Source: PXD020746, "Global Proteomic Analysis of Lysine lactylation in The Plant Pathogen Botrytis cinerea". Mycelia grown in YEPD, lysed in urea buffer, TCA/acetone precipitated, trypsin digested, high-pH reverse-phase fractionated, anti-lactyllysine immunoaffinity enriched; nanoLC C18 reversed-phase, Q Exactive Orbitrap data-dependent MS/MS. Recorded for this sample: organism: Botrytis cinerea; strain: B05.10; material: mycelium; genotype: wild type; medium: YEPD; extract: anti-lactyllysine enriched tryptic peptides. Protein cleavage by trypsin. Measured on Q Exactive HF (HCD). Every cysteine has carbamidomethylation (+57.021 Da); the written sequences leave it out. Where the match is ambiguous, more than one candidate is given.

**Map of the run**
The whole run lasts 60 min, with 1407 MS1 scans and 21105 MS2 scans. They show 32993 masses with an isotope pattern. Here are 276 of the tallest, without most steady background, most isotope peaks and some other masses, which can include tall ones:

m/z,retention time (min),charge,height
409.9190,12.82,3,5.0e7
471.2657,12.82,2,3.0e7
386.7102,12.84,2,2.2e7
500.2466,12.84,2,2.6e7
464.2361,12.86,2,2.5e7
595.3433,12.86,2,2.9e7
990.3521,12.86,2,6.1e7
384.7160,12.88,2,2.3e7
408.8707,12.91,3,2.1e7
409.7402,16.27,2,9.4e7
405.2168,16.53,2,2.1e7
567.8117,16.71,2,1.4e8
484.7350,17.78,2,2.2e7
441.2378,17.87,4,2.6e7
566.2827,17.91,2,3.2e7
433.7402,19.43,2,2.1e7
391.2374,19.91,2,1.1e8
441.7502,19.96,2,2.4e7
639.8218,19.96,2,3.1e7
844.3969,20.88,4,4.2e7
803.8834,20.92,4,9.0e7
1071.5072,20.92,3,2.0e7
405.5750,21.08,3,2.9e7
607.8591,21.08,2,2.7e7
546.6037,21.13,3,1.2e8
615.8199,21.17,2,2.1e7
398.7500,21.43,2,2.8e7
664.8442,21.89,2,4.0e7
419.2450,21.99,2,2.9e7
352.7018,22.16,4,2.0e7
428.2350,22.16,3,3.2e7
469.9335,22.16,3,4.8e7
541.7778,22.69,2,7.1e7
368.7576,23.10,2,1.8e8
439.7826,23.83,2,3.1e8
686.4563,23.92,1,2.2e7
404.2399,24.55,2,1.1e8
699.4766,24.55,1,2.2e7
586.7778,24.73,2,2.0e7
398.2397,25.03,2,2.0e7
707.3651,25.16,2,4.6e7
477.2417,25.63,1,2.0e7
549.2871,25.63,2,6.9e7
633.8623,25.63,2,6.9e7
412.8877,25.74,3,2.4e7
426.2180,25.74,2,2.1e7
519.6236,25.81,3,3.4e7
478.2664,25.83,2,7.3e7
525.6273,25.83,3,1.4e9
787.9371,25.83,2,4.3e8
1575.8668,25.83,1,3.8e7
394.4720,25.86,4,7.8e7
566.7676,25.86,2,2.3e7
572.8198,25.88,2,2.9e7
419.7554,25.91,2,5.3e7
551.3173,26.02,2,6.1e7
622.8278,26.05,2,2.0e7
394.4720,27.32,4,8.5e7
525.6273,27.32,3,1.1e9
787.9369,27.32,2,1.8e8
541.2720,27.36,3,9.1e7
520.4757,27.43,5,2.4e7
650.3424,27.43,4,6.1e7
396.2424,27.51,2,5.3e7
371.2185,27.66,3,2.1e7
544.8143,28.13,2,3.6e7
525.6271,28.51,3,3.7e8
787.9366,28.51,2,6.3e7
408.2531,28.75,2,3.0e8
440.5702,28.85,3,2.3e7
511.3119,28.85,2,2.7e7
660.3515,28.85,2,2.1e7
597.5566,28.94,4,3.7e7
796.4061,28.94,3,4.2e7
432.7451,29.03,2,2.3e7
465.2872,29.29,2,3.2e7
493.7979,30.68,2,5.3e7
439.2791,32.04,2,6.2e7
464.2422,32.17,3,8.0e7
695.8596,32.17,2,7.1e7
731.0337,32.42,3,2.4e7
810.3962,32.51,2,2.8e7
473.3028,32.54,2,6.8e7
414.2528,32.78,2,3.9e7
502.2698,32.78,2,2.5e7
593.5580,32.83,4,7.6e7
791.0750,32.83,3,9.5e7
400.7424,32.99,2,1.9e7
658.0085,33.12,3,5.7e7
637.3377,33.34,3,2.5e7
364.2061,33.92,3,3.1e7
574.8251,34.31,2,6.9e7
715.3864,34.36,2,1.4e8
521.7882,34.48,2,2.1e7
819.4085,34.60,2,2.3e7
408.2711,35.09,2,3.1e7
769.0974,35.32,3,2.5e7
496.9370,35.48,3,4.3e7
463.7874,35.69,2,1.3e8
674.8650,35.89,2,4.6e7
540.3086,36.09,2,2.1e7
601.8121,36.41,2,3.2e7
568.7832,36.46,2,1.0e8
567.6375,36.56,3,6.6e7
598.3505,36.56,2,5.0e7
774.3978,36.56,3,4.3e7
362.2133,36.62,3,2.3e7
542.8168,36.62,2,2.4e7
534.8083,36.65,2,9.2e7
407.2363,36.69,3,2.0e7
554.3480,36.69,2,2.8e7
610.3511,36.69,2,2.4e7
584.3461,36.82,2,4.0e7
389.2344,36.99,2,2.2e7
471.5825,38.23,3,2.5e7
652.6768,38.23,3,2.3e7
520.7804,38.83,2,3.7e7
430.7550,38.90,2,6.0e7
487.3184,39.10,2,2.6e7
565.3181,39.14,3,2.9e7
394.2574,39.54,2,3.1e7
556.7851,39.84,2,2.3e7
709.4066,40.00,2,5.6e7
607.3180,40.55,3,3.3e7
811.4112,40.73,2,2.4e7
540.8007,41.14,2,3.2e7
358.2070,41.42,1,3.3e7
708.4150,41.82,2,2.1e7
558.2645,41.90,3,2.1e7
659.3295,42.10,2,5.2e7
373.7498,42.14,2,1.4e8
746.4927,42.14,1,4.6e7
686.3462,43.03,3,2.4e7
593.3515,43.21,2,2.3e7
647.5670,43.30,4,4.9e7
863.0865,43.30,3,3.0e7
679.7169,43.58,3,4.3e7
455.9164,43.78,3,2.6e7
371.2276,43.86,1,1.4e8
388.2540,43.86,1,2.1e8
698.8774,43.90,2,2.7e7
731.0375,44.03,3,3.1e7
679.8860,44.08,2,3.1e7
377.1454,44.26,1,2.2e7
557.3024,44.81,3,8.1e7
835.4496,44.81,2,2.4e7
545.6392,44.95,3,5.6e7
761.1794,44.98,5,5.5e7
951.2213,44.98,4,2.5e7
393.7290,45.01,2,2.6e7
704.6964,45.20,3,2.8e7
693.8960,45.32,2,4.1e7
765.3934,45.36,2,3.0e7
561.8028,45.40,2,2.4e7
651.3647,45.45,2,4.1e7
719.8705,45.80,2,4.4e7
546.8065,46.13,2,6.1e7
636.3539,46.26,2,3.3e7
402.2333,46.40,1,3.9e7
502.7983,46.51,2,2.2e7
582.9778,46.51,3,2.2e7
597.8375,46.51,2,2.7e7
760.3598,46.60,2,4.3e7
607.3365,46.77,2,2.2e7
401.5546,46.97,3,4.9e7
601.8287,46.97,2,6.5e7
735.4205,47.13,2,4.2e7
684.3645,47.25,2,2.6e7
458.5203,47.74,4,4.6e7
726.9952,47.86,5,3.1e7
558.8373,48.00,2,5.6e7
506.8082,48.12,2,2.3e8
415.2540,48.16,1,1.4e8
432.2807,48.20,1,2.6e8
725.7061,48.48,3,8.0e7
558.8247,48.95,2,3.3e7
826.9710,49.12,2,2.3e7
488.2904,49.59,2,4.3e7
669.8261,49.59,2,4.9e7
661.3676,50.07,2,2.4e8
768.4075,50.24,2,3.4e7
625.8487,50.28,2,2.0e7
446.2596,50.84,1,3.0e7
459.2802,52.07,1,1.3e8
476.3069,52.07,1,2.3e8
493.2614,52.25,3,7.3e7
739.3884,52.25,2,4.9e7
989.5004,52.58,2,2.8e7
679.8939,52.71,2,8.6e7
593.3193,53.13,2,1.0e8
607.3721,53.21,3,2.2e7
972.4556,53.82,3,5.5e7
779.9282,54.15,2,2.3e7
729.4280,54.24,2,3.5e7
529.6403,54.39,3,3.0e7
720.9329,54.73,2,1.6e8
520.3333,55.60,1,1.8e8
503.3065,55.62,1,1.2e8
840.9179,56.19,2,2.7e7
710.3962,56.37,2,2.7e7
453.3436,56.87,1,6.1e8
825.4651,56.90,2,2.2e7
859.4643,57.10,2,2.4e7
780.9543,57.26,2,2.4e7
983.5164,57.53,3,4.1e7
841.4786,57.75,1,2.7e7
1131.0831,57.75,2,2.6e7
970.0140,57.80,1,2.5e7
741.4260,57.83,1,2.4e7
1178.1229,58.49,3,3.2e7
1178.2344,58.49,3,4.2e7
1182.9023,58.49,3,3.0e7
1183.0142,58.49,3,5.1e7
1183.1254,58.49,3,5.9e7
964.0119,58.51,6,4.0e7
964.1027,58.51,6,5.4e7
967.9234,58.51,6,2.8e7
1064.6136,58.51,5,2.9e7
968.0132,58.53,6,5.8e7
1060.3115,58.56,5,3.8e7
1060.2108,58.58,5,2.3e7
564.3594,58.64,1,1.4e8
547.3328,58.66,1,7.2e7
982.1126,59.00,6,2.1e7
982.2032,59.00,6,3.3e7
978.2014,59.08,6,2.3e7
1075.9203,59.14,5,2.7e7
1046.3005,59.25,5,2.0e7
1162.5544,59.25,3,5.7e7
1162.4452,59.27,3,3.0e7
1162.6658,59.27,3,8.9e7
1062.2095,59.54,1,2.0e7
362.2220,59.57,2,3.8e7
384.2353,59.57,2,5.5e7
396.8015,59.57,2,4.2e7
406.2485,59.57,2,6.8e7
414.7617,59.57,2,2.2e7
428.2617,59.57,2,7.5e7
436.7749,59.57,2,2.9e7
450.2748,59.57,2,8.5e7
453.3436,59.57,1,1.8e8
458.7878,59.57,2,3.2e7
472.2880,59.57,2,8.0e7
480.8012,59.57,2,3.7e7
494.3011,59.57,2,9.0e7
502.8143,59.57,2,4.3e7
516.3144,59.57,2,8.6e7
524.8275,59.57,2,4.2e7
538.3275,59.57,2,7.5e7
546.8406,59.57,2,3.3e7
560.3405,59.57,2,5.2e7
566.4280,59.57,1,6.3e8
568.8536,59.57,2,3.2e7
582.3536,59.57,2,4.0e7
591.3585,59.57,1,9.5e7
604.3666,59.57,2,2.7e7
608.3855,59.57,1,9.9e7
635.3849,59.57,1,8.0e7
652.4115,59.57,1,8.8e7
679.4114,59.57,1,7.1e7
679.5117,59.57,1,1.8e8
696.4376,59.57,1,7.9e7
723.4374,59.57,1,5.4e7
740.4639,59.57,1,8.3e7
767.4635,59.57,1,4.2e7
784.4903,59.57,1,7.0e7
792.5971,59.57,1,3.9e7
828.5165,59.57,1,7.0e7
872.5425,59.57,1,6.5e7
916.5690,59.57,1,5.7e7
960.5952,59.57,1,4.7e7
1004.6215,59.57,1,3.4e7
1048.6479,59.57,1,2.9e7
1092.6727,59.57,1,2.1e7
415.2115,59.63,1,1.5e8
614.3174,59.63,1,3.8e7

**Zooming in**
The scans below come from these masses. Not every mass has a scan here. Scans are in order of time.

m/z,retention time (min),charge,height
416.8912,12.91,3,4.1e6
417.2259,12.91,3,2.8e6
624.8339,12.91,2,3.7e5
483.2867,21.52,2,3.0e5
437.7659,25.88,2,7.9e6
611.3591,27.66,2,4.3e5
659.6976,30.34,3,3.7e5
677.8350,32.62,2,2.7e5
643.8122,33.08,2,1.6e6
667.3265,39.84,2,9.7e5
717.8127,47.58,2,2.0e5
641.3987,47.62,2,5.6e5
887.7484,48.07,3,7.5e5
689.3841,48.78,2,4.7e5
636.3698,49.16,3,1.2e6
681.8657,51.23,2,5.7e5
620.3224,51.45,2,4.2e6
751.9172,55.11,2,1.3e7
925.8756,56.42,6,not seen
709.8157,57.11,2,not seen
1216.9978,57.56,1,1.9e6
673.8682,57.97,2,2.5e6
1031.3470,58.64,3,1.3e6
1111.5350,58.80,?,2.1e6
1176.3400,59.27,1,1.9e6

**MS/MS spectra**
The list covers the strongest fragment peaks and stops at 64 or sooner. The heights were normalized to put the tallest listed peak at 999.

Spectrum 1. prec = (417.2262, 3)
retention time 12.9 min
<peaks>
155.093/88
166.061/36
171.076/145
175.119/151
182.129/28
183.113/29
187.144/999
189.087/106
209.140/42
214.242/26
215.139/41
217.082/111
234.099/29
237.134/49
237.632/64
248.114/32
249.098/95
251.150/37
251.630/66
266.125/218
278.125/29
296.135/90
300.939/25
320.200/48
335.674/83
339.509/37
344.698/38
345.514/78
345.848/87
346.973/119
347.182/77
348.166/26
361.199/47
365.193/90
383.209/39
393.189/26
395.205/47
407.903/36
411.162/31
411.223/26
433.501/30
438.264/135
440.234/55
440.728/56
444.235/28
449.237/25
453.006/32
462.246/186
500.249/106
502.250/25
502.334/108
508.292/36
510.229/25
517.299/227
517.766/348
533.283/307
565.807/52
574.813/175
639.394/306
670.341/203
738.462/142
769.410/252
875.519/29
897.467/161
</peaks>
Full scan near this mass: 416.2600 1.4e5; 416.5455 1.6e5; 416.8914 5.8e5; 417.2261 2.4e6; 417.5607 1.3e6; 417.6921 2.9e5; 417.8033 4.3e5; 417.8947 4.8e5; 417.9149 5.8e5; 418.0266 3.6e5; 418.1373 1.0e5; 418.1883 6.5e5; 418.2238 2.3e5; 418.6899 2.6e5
Assignment: TIHQVHATWR picked at isotope +1 99%
Interpreted peaks: a2 = 187.144, y8 2+ = 517.766, y4 = 533.283, y6 = 769.410, internal HQ = 266.125, y5 = 670.341, y3 = 462.246, y7 = 897.467, y1 = 175.119, internal HQV = 365.193, y8 3+ iso1 = 345.848, y5 2+ = 335.674, y8 3+ = 345.514, y7-NH3 2+ = 440.728, y7-H2O 2+ = 440.234, internal VH = 237.134, y2 = 361.199, internal VH-CO = 209.140, b2 = 215.139, y9 3+ = 383.209, internal IH = 251.150, y3-H2O = 444.235, y7 2+ = 449.237, internal HQVH = 502.250

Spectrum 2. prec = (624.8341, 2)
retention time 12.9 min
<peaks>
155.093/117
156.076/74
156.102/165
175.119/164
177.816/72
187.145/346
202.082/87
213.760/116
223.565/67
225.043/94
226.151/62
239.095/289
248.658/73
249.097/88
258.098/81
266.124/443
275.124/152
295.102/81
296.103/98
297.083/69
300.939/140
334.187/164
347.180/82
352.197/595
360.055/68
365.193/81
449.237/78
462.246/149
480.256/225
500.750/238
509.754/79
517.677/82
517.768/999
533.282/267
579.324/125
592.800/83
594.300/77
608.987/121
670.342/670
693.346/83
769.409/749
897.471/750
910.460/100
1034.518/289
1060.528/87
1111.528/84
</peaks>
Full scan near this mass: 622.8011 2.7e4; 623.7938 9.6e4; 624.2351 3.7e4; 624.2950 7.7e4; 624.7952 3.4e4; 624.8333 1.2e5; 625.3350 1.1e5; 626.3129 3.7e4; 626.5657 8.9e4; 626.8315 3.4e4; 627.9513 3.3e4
Assignment: TIHQVHATWR 99%
Interpreted peaks: y8 2+ = 517.768, y7 = 897.471, y6 = 769.409, y5 = 670.342, b3 = 352.197, internal HQ = 266.124, a2 = 187.145, y8 = 1034.518, y4 = 533.282, b4 = 480.256, y1 = 175.119, b3-H2O = 334.187, y3 = 462.246, b5 = 579.324, internal HQV = 365.193, y7 2+ = 449.237

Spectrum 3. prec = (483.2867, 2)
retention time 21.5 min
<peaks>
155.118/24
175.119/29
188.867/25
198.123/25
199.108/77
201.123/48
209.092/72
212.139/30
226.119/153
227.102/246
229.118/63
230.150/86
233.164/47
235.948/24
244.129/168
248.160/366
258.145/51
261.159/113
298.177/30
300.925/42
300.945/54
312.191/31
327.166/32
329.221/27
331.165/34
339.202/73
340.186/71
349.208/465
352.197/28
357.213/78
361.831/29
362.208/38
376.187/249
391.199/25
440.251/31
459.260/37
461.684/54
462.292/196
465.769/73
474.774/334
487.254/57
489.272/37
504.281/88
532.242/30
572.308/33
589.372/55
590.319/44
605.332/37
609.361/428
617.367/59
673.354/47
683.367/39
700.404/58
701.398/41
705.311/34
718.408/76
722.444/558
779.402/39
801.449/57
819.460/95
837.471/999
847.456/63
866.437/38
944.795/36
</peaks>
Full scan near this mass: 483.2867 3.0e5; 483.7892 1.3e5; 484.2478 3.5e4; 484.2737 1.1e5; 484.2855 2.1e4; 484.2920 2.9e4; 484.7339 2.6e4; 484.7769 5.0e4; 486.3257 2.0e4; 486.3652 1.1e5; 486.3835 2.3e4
Assignment: KDIFITTK 99%
Interpreted peaks: y7 = 837.471, y6 = 722.444, y3 = 349.208, y5 = 609.361, y2 = 248.160, precursor-NH3 2+ = 474.774, internal DIF = 376.187, b2-NH3 = 227.102, y4 = 462.292, b2 = 244.129, b2-H2O = 226.119, internal IF = 261.159, b7 = 819.460, b4 = 504.281, y2-H2O = 230.150, b3 = 357.213, b6 = 718.408, b3-H2O = 339.202, b3-NH3 = 340.186, internal DI = 229.118, b5 = 617.367, b6-H2O = 700.404, b7-H2O = 801.449, b4-NH3 = 487.254, a5 = 589.372, internal DI-CO = 201.123, internal IF-CO = 233.164, internal FIT = 362.208, internal DIFI = 489.272, a3 = 329.221

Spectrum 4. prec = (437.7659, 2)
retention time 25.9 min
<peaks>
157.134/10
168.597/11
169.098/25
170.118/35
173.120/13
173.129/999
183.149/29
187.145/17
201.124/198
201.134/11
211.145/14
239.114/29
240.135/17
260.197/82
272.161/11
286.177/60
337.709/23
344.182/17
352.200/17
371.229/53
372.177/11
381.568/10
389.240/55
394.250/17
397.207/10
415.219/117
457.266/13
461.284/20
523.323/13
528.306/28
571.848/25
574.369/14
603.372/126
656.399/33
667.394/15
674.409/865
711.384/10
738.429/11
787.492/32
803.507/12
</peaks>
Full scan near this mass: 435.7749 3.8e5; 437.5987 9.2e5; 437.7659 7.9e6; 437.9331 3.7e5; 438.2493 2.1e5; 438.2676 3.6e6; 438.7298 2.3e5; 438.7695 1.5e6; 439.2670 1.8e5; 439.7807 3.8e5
Assignment: SLAK(hib)ELK 90%
Interpreted peaks: a2 = 173.129, y5 = 674.409, b2 = 201.124, y4 = 603.372, internal AK(hib)E = 415.219, y2 = 260.197, internal AK(hib) = 286.177, y3 = 389.240, y3-H2O = 371.229, y5-H2O = 656.399, y6 = 787.492, internal LAK(hib)E = 528.306, y5 2+ = 337.709, y6 2+ = 394.250, internal K(hib)E = 344.182, internal K(hib)EL = 457.266, b3 = 272.161, internal AK(hib)E-H2O = 397.207

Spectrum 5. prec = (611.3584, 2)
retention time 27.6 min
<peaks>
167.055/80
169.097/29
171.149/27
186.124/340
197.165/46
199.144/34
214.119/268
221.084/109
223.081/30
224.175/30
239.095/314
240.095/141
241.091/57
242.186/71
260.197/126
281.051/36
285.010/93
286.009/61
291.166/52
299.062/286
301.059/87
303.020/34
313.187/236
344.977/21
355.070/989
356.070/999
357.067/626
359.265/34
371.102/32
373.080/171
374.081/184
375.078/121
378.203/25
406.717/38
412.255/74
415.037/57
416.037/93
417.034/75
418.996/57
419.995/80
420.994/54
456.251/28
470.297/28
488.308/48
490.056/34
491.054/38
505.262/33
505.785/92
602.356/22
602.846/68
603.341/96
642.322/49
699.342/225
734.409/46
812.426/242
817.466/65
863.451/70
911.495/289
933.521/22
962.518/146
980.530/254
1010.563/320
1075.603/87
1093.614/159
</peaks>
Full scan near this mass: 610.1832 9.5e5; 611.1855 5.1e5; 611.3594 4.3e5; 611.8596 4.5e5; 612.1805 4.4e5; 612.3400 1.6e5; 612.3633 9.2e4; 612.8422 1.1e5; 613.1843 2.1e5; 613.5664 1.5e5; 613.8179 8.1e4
Assignment: no reliable match

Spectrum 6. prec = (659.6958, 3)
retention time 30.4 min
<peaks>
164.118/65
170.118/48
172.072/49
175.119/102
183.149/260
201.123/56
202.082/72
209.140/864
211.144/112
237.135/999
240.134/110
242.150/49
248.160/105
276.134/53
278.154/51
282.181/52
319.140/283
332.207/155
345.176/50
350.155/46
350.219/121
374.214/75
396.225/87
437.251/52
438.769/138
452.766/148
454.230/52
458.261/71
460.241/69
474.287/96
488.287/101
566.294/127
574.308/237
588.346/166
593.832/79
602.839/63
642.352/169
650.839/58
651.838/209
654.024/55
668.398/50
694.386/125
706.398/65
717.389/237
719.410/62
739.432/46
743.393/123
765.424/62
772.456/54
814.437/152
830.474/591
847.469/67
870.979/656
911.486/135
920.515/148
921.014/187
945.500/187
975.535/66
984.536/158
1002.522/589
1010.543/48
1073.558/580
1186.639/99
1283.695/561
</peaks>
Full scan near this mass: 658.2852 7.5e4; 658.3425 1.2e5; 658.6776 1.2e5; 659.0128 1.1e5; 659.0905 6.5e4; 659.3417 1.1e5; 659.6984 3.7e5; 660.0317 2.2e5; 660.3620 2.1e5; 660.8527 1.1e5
Assignment: HVLSEKPIAGDLEK(hib)AQR 90%
Interpreted peaks: b2 = 237.135, a2 = 209.140, y15 2+ = 870.979, y6 = 830.474, y8 = 1002.522, y9 = 1073.558, y11 = 1283.695, internal PI-CO = 183.149, b11 2+ = 574.308, y5 = 717.389, y16 2+ iso1 = 921.014, y7 = 945.500, y11 2+ = 642.352, y4 = 588.346, b3-H2O = 332.207, y14 2+ = 814.437, y16 2+ = 920.515, b8 2+ = 452.766, b5 = 566.294, b6 = 694.386, b3 = 350.219, internal PI = 211.144, y1 = 175.119, b9 2+ = 488.287, y10 = 1186.639, b7 2+ = 396.225, y3 = 374.214, internal LSEK = 458.261, y12 2+ = 706.398, internal LS = 201.123, precursor-NH3 3+ = 654.024, internal PIAGD = 454.230, internal PIA = 282.181, b4 = 437.251, internal SEK = 345.176, internal IAG = 242.150

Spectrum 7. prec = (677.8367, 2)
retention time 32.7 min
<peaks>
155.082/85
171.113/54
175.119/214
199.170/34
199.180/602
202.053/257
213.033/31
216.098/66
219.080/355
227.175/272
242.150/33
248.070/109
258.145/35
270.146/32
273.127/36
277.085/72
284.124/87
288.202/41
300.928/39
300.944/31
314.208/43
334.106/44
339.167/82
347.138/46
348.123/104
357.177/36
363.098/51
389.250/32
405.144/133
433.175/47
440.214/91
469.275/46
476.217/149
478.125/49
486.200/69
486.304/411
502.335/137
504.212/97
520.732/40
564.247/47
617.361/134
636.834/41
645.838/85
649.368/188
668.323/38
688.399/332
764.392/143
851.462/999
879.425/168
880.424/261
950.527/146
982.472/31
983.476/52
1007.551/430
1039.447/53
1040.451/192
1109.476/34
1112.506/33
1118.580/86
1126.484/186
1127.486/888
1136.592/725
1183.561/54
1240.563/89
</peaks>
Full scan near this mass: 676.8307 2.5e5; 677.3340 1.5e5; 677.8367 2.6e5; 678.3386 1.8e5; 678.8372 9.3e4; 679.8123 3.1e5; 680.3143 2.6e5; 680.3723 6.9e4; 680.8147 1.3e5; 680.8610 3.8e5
Assignment: AM(ox)EGVYADK(hib)IR 90%
Interpreted peaks: y6 = 851.462, y9 = 1136.592, y8 = 1007.551, b2 = 219.080, y5 = 688.399, y1 = 175.119, a5 = 476.217, y7 = 950.527, y3 = 502.335, y4 = 617.361, b4 = 405.144, b3 = 348.123, b5 = 504.212, b5-CH4SO = 440.214, b3-CH4SO = 284.124, y9-H2O = 1118.580, precursor-CH4SO 2+ = 645.838, b2-CH4SO = 155.082, internal M(ox)E = 277.085, b5-H2O = 486.200, internal M(ox)EGV = 433.175, internal M(ox)EG = 334.106, y2 = 288.202

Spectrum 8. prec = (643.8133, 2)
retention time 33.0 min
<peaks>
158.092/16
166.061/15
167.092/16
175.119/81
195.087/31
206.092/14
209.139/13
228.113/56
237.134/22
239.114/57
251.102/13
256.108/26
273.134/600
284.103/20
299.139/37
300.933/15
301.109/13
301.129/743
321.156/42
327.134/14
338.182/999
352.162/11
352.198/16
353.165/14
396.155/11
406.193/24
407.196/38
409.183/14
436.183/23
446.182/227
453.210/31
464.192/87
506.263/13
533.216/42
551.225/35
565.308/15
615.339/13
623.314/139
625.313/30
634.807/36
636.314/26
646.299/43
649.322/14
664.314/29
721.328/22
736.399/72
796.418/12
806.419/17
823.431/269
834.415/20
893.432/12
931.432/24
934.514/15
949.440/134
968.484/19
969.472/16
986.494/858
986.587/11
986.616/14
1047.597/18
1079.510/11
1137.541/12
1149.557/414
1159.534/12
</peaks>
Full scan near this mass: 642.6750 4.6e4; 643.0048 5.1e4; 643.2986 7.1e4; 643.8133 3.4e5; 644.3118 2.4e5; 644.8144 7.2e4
Assignment: HYYSIGIDYR 99%
Interpreted peaks: y2 = 338.182, y8 = 986.494, b2 = 301.129, a2 = 273.134, y9 = 1149.557, y7 = 823.431, b3-H2O = 446.182, y5 = 623.314, b8 = 949.440, b3 = 464.192, y1 = 175.119, y6 = 736.399, b5-H2O = 646.299, b4-H2O = 533.216, y2-NH3 = 321.156, internal YY-CO = 299.139, precursor-H2O 2+ = 634.807, b4 = 551.225, y3 = 453.210, b5 = 664.314, a5 = 636.314, b8-H2O = 931.432, y3-NH3 = 436.183, b6 = 721.328, b7 = 834.415, y8-H2O = 968.484, a7 = 806.419, y8-NH3 = 969.472, y1-NH3 = 158.092, internal YY = 327.134, internal YS = 251.102, b6-H2O 2+ = 352.162

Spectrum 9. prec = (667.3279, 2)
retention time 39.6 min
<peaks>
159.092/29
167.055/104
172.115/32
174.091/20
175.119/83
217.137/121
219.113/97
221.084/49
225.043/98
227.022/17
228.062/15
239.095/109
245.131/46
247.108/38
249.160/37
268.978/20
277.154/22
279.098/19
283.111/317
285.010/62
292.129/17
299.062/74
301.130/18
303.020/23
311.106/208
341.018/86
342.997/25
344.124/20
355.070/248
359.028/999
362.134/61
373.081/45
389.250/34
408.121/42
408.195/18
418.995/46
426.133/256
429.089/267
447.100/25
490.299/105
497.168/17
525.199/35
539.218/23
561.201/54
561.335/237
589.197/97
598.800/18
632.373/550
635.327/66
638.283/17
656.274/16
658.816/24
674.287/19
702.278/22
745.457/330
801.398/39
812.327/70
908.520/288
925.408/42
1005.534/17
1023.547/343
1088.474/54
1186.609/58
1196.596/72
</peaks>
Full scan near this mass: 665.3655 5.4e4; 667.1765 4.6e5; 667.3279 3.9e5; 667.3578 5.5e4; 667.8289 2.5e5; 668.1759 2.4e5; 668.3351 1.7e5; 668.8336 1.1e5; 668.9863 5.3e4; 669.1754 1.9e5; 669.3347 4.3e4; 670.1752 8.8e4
Assignment: unidentified

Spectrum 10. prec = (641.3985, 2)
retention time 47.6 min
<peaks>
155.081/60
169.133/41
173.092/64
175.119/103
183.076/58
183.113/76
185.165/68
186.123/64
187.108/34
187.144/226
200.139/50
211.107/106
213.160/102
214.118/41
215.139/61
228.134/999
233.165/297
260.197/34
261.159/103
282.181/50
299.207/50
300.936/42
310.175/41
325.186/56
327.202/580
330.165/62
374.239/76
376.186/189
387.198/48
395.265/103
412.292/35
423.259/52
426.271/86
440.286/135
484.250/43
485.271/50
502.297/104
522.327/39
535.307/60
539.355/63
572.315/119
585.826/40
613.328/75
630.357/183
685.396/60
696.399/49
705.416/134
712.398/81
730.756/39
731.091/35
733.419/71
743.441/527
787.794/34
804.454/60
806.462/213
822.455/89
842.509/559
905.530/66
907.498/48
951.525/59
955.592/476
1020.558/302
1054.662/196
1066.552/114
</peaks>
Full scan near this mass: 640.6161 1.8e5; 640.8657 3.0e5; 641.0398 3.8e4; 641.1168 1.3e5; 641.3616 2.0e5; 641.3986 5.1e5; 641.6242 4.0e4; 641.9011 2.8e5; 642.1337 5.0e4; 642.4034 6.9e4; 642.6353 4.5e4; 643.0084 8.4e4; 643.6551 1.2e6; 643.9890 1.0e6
Assignment: LNVLVLQQNLK 99%
Interpreted peaks: b2 = 228.134, b3 = 327.202, y7 = 842.509, y6 = 743.441, y8 = 955.592, y9 = 1054.662, y5 = 630.357, b4 = 440.286, b2-NH3 = 211.107, y4 = 502.297, internal VL = 213.160, internal NVLV = 426.271, y3 = 374.239, y5-NH3 = 613.328, internal VL-CO = 185.165, internal NV-CO = 186.123, b5 = 539.355, b4-NH3 = 423.259, y4-NH3 = 485.271, a3 = 299.207, a2 = 200.139, internal LQQN = 484.250, b3-NH3 = 310.175, internal NV = 214.118, b5-NH3 = 522.327, a4 = 412.292, y2 = 260.197
Likely co-fragmented peptide: EAGITTRPVLVGPVSFLHLGKPDR [z=4] - y1 = 175.119, y3 = 387.198, y5 = 572.315, y6 = 685.396, y7 = 822.455

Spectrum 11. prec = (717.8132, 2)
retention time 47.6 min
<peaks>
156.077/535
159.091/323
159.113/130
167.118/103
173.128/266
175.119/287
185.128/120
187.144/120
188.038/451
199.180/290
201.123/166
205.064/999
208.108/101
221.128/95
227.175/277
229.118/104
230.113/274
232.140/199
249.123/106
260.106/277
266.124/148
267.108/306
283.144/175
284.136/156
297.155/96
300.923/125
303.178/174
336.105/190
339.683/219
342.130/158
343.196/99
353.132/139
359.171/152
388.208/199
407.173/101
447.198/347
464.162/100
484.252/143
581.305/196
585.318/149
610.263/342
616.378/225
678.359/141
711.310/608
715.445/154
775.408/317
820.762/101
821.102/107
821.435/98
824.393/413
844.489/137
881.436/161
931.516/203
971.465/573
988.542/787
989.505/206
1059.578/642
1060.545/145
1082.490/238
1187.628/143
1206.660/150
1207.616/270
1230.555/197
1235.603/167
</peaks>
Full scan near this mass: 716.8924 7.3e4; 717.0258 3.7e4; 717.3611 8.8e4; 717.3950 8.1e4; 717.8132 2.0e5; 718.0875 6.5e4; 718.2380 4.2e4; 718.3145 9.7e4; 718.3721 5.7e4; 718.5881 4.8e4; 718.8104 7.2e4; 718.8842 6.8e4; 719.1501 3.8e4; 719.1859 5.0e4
Assignment: GM(ox)MQFLTYYQH 99%
Interpreted peaks: b2 = 205.064, y5 = 711.310, y7 = 971.465, y1 = 156.077, y6 = 824.393, y3 = 447.198, y4 = 610.263, y2-NH3 = 267.108, y8-NH3 = 1082.490, y9 = 1230.555, b3 = 336.105, y2 = 284.136, y2-H2O = 266.124, internal MQF = 407.173, b4 = 464.162

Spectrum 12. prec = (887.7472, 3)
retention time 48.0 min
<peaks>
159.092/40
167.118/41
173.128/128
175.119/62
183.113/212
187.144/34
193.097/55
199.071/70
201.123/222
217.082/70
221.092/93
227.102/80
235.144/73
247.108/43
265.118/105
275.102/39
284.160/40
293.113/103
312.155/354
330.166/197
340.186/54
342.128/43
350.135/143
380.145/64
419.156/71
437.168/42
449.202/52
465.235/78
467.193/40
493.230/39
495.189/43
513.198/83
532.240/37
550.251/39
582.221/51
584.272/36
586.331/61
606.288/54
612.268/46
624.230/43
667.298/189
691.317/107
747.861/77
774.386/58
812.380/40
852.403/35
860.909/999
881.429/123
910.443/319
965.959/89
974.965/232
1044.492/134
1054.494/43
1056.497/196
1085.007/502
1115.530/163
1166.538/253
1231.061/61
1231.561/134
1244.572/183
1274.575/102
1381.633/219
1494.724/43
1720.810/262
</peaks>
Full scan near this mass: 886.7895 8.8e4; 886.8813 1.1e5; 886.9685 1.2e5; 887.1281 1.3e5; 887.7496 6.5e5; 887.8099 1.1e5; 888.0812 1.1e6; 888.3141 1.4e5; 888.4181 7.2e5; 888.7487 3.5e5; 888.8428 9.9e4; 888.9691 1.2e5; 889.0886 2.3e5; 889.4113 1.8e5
Assignment: LSEYGYEVPEIHEAYK(hib)GCFQR 90%
Interpreted peaks: y13 2+ = 860.909, y17 2+ = 1085.007, b3-H2O = 312.155, y14 2+ = 910.443, y13 = 1720.810, y18 2+ = 1166.538, y15 2+ = 974.965, b2 = 201.123, y10 = 1381.633, b2-H2O = 183.113, b3 = 330.166, y16 2+ = 1056.497, y5 = 667.298, y9 = 1244.572, y8 = 1115.530, internal EYG = 350.135, y7 = 1044.492, y19 2+ iso1 = 1231.561, a2 = 173.128, y6 = 881.429, y10 2+ = 691.317, internal EY-CO = 265.118, internal EY = 293.113, y20 2+ = 1274.575, internal YG = 221.092, y15-H2O 2+ = 965.959, internal EYGY = 513.198, internal PE = 227.102, a4 = 465.235, y11 2+ = 747.861, internal SE-H2O = 199.071, internal SE = 217.082, internal SEY = 380.145, y1 = 175.119, y19 2+ = 1231.061, internal YG-CO = 193.097, internal PEIHE = 606.288, internal PEI = 340.186, internal GYEV = 449.202, y11 = 1494.724, internal SEYG = 437.168, y12 2+ = 812.380, internal EY-H2O = 275.102, b4 = 493.230, b5 = 550.251, b5-H2O = 532.240, y13-NH3 2+ = 852.403

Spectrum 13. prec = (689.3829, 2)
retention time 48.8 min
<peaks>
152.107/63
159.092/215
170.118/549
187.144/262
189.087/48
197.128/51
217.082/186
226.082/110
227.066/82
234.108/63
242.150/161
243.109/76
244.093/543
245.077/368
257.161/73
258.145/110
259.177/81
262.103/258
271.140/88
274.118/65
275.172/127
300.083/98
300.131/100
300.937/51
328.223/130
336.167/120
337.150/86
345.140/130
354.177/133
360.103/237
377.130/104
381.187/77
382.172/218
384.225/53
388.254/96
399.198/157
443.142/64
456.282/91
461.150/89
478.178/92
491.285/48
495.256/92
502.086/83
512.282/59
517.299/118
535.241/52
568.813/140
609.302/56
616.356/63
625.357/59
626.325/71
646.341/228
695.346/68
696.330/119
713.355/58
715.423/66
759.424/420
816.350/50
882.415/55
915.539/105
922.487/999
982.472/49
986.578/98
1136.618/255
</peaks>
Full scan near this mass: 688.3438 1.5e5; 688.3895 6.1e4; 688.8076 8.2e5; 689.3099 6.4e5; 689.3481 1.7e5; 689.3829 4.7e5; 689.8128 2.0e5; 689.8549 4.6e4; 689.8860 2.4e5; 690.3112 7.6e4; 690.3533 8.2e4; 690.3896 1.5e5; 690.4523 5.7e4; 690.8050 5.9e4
Assignment: GALK(hib)YLEEIQK 75%; alternatively GALK(hib)YLEELQK 15%
Interpreted peaks, taking the likeliest candidate: y7 = 922.487, y6 = 759.424, y8 = 1136.618, y5 = 646.341, b3 = 242.150, y8 2+ = 568.813, y2 = 275.172, y4 = 517.299, y2-NH3 = 258.145, y3 = 388.254, b4 = 456.282, y2-H2O = 257.161, y9 2+ = 625.357, internal YLEE = 535.241, internal LK(hib)Y = 491.285

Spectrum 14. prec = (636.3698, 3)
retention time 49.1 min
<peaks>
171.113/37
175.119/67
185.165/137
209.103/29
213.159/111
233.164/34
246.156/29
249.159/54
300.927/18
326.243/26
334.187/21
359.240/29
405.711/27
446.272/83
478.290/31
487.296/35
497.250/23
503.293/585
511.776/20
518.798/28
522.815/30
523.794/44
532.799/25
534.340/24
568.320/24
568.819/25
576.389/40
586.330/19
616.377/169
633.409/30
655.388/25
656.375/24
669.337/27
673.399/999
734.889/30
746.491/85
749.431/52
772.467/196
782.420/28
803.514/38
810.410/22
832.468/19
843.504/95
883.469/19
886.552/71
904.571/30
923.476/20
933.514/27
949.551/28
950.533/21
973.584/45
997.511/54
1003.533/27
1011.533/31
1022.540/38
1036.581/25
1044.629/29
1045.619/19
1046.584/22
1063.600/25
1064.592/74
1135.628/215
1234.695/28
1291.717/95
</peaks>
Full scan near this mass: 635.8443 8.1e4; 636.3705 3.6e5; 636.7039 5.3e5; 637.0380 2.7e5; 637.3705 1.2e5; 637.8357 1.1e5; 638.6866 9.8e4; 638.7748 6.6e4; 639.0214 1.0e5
Assignment: VLIIHGIGTCAVGIGSLAR 99%
Interpreted peaks: y7 = 673.399, y5 = 503.293, b11 = 1135.628, y8 = 772.467, y6 = 616.377, a2 = 185.165, b2 = 213.159, b13 = 1291.717, y9 = 843.504, b7 = 746.491, y4 = 446.272, b10 = 1064.592, b9-H2O = 886.552, y1 = 175.119, b10-H2O 2+ = 523.794, b5 = 576.389, b8 = 803.514, internal GI = 171.113, b6 = 633.409, y15 2+ = 734.889, y3 = 359.240, y2 = 246.156, y16-H2O 2+ = 782.420, b12 = 1234.695, y10 = 1003.533, b3 = 326.243, b11 2+ iso1 = 568.819, b10 2+ = 532.799, y7-H2O = 655.388, b11 2+ = 568.320, y7-NH3 = 656.375, b10-H2O = 1046.584

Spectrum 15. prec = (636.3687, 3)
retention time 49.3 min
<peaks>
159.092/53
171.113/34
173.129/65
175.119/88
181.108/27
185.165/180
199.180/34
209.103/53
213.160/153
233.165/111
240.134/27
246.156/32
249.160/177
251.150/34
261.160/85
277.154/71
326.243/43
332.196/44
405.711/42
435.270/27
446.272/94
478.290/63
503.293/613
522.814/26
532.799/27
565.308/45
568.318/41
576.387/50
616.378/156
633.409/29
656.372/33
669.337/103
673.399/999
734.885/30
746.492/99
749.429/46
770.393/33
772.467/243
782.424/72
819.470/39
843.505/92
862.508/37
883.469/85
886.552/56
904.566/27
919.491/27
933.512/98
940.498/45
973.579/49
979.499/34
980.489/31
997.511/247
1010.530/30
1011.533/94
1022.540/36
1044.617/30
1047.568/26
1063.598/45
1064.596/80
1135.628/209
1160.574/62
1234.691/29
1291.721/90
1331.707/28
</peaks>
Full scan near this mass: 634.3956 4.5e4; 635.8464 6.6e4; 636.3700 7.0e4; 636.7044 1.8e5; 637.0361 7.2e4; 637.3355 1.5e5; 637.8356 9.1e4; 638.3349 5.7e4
The same precursor as scan 14 and at about the same time. Recurring here: scan 14's y2, y4, y5, y6, y7, y8, y9 and y15 2+.
Assignment: VLIIHGIGTCAVGIGSLAR 99%
Interpreted peaks: y7 = 673.399, y5 = 503.293, y8 = 772.467, b11 = 1135.628, a2 = 185.165, y6 = 616.378, b2 = 213.160, b7 = 746.492, y4 = 446.272, y9 = 843.505, b13 = 1291.721, y1 = 175.119, b10 = 1064.596, y16-H2O 2+ = 782.424, b9-H2O = 886.552, b5 = 576.387, b3 = 326.243, b11 2+ = 568.318, internal GI = 171.113, internal IH = 251.150, y7-NH3 = 656.372, y2 = 246.156, y15 2+ = 734.885, b12 = 1234.691, b6 = 633.409, y14 = 1331.707, b10 2+ = 532.799, b9 = 904.566
Likely co-fragmented peptide: IYNTIM(ox)SFLR [z=2] - b2 = 277.154, y3 = 435.270, y5 = 669.337, y7 = 883.469, y8 = 997.511, y9 = 1160.574

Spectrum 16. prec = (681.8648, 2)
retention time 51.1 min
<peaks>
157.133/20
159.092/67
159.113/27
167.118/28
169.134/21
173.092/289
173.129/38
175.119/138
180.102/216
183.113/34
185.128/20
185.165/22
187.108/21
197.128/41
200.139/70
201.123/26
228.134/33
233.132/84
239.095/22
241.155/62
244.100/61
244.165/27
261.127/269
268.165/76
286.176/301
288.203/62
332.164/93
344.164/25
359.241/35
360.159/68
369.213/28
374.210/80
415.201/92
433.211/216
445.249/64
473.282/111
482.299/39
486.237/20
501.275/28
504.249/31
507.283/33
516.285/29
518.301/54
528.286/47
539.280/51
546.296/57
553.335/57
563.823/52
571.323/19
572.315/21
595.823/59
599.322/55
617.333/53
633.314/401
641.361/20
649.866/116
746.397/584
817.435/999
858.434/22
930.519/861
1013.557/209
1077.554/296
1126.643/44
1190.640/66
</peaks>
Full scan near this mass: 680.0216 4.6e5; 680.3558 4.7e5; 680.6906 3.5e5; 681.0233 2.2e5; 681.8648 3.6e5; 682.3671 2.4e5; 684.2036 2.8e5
Assignment: TALM(ox)LALCNALR 99%
Interpreted peaks: y7 = 817.435, y8 = 930.519, y6 = 746.397, y5 = 633.314, b3 = 286.176, y9 = 1077.554, b2 = 173.092, internal LM(ox) = 261.127, b4 = 433.211, y9-CH4SO = 1013.557, y1 = 175.119, precursor-CH4SO 2+ = 649.866, y4 = 473.282, internal ALM(ox) = 332.164, b4-H2O = 415.201, internal LM(ox)-CO = 233.132, internal LM(ox)L = 374.210, b3-H2O = 268.165, y10 = 1190.640, internal ALM(ox)L = 445.249, y2 = 288.203, y10 2+ = 595.823, b5 = 546.296, b6-CH4SO = 553.335, b6-H2O = 599.322, a5 = 518.301, b6 = 617.333, y10-CH4SO 2+ = 563.823, y9 2+ = 539.280, b5-H2O = 528.286, y10-CH4SO = 1126.643, b5-CH4SO = 482.299, y3 = 359.241, y9-CH4SO 2+ = 507.283, b4-CH4SO = 369.213, internal AL = 185.128, internal AL-CO = 157.133

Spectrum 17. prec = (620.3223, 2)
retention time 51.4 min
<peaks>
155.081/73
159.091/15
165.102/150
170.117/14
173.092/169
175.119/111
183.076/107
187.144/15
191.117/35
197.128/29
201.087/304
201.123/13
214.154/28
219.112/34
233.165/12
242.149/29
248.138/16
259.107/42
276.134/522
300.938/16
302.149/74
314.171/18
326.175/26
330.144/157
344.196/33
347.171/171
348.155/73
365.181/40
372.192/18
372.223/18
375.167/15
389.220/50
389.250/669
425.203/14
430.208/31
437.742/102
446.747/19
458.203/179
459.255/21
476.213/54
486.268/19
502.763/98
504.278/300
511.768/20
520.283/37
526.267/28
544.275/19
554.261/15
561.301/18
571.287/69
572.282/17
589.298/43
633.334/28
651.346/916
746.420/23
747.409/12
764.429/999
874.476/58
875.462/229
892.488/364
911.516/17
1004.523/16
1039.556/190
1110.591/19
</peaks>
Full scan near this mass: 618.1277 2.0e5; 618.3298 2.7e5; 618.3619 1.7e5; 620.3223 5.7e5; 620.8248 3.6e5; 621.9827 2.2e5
Assignment: EAFQLFDK(hib)R 90%
Interpreted peaks: y5 = 764.429, y4 = 651.346, y2 = 389.250, internal FQ = 276.134, y6 = 892.488, b2 = 201.087, y3 = 504.278, y6-NH3 = 875.462, y7 = 1039.556, b4-H2O = 458.203, internal AFQ = 347.171, a2 = 173.092, b3-H2O = 330.144, y1 = 175.119, b2-H2O = 183.076, y6-H2O 2+ = 437.742, b3 = 348.155, b5-H2O = 571.287, y6-H2O = 874.476, b4 = 476.213, internal FQL = 389.220, b5 = 589.298, y7 2+ = 520.283, internal AF-CO = 191.117, internal AF = 219.112, internal QL = 242.149, y4-H2O = 633.334, internal QL-CO = 214.154, y4 2+ = 326.175, y5-H2O = 746.420, y7-NH3 2+ = 511.768, y6 2+ = 446.747, y3-H2O = 486.268, y8 = 1110.591, a5 = 561.301, y2-NH3 = 372.223, internal FQ-CO = 248.138, y5-NH3 = 747.409

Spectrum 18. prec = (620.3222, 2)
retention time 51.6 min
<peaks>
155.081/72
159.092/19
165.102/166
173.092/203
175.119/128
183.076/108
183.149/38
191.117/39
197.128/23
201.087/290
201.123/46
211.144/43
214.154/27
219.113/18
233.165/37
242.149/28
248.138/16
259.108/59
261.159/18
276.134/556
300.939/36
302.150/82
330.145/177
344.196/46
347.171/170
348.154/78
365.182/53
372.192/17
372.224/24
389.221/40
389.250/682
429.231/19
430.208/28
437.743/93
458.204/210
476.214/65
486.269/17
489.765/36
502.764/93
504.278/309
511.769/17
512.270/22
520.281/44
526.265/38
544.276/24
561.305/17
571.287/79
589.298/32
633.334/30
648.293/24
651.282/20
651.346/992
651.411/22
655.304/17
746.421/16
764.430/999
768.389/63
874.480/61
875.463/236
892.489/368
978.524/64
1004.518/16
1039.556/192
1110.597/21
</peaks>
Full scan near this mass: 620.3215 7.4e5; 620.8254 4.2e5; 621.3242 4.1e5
Same precursor as scan 17 and at about the same time. Shared peaks include that scan's y2, y3, y4, y5, y6, y7, y7 2+ and y8.
Assignment: EAFQLFDK(hib)R 90%
Interpreted peaks: y5 = 764.430, y4 = 651.346, y2 = 389.250, internal FQ = 276.134, y6 = 892.489, y3 = 504.278, b2 = 201.087, y6-NH3 = 875.463, b4-H2O = 458.204, a2 = 173.092, y7 = 1039.556, b3-H2O = 330.145, internal AFQ = 347.171, y1 = 175.119, b2-H2O = 183.076, y6-H2O 2+ = 437.743, b5-H2O = 571.287, b3 = 348.154, b4 = 476.214, y6-H2O = 874.480, y7 2+ = 520.281, internal FQL = 389.221, internal AF-CO = 191.117, internal LF-CO = 233.165, b5 = 589.298, y4-H2O = 633.334, internal QL = 242.149, internal QL-CO = 214.154, y2-NH3 = 372.224, y7-NH3 2+ iso1 = 512.270, y8 = 1110.597, internal LF = 261.159, internal AF = 219.113, y7-NH3 2+ = 511.769, y3-H2O = 486.269, a5 = 561.305, y5-H2O = 746.421, internal FQ-CO = 248.138

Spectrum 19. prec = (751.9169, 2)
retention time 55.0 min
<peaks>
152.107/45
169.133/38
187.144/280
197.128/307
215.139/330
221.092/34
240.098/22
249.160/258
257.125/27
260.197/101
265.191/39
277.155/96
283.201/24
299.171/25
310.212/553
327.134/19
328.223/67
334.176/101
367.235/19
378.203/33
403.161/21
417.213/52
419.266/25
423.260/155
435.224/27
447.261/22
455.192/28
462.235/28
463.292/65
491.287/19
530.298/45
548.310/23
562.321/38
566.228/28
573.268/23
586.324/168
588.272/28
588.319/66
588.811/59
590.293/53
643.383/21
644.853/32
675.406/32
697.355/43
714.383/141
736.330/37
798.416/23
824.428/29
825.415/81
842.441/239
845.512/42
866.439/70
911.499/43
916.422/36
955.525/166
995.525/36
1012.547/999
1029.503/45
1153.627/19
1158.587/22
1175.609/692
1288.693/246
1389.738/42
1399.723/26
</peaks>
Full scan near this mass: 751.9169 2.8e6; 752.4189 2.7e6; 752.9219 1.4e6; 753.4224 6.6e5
Assignment: LTLYGLQQYYIK 99%
Interpreted peaks: y8 = 1012.547, y9 = 1175.609, b3-H2O = 310.212, b2 = 215.139, b2-H2O = 197.128, a2 = 187.144, internal LY-CO = 249.160, y10 = 1288.693, y6 = 842.441, y4 = 586.324, y7 = 955.525, y3 = 423.260, y5 = 714.383, y2 = 260.197, internal LYG = 334.176, internal LY = 277.155, y6-NH3 = 825.415, b3 = 328.223, a4 = 463.292, b5-H2O = 530.298, y5-NH3 = 697.355, y11 = 1389.738, y8-NH3 = 995.525, internal YG = 221.092, internal TLY = 378.203, y10 2+ = 644.853, internal YGLQ = 462.235, internal QYY = 455.192, internal QQ = 257.125, internal TLYG = 435.224, internal GLQ = 299.171, b5 = 548.310, y9-NH3 = 1158.587, internal LYGL = 447.261, b6-H2O = 643.383, b4 = 491.287, internal YY = 327.134

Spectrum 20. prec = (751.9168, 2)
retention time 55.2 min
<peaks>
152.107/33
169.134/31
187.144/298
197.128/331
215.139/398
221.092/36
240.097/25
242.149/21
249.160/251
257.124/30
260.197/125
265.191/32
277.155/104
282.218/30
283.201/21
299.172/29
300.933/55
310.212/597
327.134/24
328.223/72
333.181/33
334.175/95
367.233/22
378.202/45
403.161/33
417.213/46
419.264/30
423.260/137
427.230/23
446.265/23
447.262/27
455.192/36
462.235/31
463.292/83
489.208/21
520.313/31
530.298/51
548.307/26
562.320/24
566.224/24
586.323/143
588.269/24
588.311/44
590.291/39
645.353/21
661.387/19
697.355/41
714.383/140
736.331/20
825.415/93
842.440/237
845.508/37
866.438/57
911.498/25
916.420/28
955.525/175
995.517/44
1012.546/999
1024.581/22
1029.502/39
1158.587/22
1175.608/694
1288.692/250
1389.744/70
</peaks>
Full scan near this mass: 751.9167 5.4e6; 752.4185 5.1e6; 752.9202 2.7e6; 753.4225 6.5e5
Same precursor as scan 19 and at about the same time. The peaks in common include scan 19's y4, y5, y6, y7, y8, y9, y10 and y11.
Assignment: LTLYGLQQYYIK 99%
Interpreted peaks: y8 = 1012.546, y9 = 1175.608, b3-H2O = 310.212, b2 = 215.139, b2-H2O = 197.128, a2 = 187.144, internal LY-CO = 249.160, y10 = 1288.692, y6 = 842.440, y7 = 955.525, y4 = 586.323, y5 = 714.383, y3 = 423.260, y2 = 260.197, internal LY = 277.155, internal LYG = 334.175, y6-NH3 = 825.415, b3 = 328.223, y11 = 1389.744, b5-H2O = 530.298, internal TLY = 378.202, y9 2+ = 588.311, y8-NH3 = 995.517, y5-NH3 = 697.355, internal YG = 221.092, internal QYY = 455.192, a5 = 520.313, internal YGLQ = 462.235, internal QQ = 257.124, internal GLQ = 299.172, internal LYGL = 447.262, b5 = 548.307, internal YY = 327.134, internal GLQQ = 427.230, y9-NH3 = 1158.587, internal LQ = 242.149, b6 = 661.387

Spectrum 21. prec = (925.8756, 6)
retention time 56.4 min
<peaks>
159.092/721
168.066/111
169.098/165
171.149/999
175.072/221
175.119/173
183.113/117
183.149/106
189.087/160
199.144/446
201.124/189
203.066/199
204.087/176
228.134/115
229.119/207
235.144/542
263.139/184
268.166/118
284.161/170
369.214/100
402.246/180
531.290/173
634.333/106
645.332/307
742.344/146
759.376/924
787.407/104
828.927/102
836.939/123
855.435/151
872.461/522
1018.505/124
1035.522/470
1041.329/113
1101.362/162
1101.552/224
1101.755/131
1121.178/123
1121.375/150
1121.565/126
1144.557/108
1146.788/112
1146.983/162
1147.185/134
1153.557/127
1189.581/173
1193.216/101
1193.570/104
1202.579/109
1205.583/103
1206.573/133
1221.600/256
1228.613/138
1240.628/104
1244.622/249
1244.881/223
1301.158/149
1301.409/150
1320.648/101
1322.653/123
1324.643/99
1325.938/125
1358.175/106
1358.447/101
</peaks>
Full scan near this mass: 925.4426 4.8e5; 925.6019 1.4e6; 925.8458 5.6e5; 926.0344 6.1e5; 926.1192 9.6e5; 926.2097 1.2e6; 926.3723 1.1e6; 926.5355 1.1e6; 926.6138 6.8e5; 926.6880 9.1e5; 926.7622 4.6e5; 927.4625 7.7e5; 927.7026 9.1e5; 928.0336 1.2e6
Assignment: no reliable match

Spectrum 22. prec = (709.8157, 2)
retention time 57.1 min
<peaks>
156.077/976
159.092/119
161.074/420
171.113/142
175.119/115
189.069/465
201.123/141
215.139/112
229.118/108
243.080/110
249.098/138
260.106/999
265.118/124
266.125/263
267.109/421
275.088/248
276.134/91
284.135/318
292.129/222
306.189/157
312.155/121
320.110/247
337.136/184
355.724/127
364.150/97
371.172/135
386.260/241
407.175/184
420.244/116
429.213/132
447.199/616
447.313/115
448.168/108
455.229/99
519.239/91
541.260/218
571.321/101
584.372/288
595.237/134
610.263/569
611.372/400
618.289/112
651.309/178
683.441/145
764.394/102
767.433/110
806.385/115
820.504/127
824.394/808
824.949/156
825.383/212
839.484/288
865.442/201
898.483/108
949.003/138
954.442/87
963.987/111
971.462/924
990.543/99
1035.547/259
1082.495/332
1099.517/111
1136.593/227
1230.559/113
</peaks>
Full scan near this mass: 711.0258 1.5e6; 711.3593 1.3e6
Compared with scan 11, the neutral mass is about 16.00 Da lighter. Recurring here: scan 11's y1, y2, y3, y4, y6, y7 and y9. Moved by the same mass: that scan's b2 to 189.069, b3 to 320.110, b4 to 448.168.
Assignment: GMMQFLTYYQH 99%
Interpreted peaks: internal MQ = 260.106, y1 = 156.077, y7 = 971.462, y6 = 824.394, y3 = 447.199, y4 = 610.263, b2 = 189.069, y2-NH3 = 267.109, a2 = 161.074, y8-NH3 = 1082.495, y2 = 284.135, y2-H2O = 266.125, b3 = 320.110, internal YQ = 292.129, y8-H2O 2+ = 541.260, internal MQF = 407.175, b5 = 595.237, internal TY = 265.118, y6-H2O = 806.385, y9 = 1230.559, internal LT = 215.139, y8 = 1099.517, b4 = 448.168, internal QF = 276.134, y7-NH3 = 954.442

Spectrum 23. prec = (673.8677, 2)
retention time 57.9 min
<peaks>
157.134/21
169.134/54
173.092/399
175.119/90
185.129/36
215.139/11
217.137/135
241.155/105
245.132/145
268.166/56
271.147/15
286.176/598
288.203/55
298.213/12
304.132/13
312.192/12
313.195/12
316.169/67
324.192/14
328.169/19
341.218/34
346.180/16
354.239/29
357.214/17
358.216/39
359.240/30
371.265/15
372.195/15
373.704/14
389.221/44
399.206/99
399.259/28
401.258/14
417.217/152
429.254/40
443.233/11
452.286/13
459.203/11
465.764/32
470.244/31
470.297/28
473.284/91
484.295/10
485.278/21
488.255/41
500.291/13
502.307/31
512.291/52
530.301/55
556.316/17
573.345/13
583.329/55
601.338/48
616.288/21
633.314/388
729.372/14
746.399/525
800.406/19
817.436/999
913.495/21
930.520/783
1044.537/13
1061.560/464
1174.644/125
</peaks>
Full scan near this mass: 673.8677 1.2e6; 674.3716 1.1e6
Compared with scan 16, this peptide measures about 15.99 Da lighter. The peaks in common include that scan's y1, y2, y3, y4, y5, y6, y7 and y8. Shifted by that mass: scan 16's b4 to 417.217, b5 to 530.301, b6 to 601.338, y9 to 1061.560, y10 to 1174.644.
Assignment: TALMLALCNALR 99%
Interpreted peaks: y7 = 817.436, y8 = 930.520, b3 = 286.176, y6 = 746.399, y9 = 1061.560, b2 = 173.092, y5 = 633.314, b4 = 417.217, internal LM = 245.132, internal LM-CO = 217.137, y10 = 1174.644, b4-H2O = 399.206, y4 = 473.284, y1 = 175.119, internal ALM = 316.169, b3-H2O = 268.166, y2 = 288.203, b6-H2O = 583.329, b5 = 530.301, b5-H2O = 512.291, b6 = 601.338, a4 = 389.221, internal ALML = 429.254, internal LML = 358.216, internal AL = 185.129, y8 2+ = 465.764, a5 = 502.307, y3 = 359.240, y8-NH3 = 913.495, internal AL-CO = 157.134, y5-NH3 = 616.288, y7-NH3 = 800.406, y6 2+ = 373.704, y6-NH3 = 729.372, a6 = 573.345, y9-NH3 = 1044.537, internal LAL = 298.213, internal ALCN = 459.203

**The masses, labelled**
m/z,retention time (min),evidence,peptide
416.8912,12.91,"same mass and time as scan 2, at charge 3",TIHQVHATWR
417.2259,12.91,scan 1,TIHQVHATWR picked at isotope +1
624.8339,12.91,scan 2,TIHQVHATWR
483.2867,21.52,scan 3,KDIFITTK
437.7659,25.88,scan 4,SLAK(hib)ELK
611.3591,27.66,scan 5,unknown
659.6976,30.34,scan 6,HVLSEKPIAGDLEK(hib)AQR
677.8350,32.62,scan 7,AM(ox)EGVYADK(hib)IR
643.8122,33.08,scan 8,HYYSIGIDYR
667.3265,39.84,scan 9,unknown
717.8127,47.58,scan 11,GM(ox)MQFLTYYQH
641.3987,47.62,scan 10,LNVLVLQQNLK
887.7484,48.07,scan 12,LSEYGYEVPEIHEAYK(hib)GCFQR
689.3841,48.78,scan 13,GALK(hib)YLEEIQK (I or L uncertain)
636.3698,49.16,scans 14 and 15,VLIIHGIGTCAVGIGSLAR
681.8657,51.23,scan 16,TALM(ox)LALCNALR
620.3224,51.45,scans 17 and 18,EAFQLFDK(hib)R
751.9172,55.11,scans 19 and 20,LTLYGLQQYYIK
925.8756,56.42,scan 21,unknown
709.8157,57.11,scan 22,GMMQFLTYYQH
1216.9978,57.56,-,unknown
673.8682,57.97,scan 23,TALMLALCNALR
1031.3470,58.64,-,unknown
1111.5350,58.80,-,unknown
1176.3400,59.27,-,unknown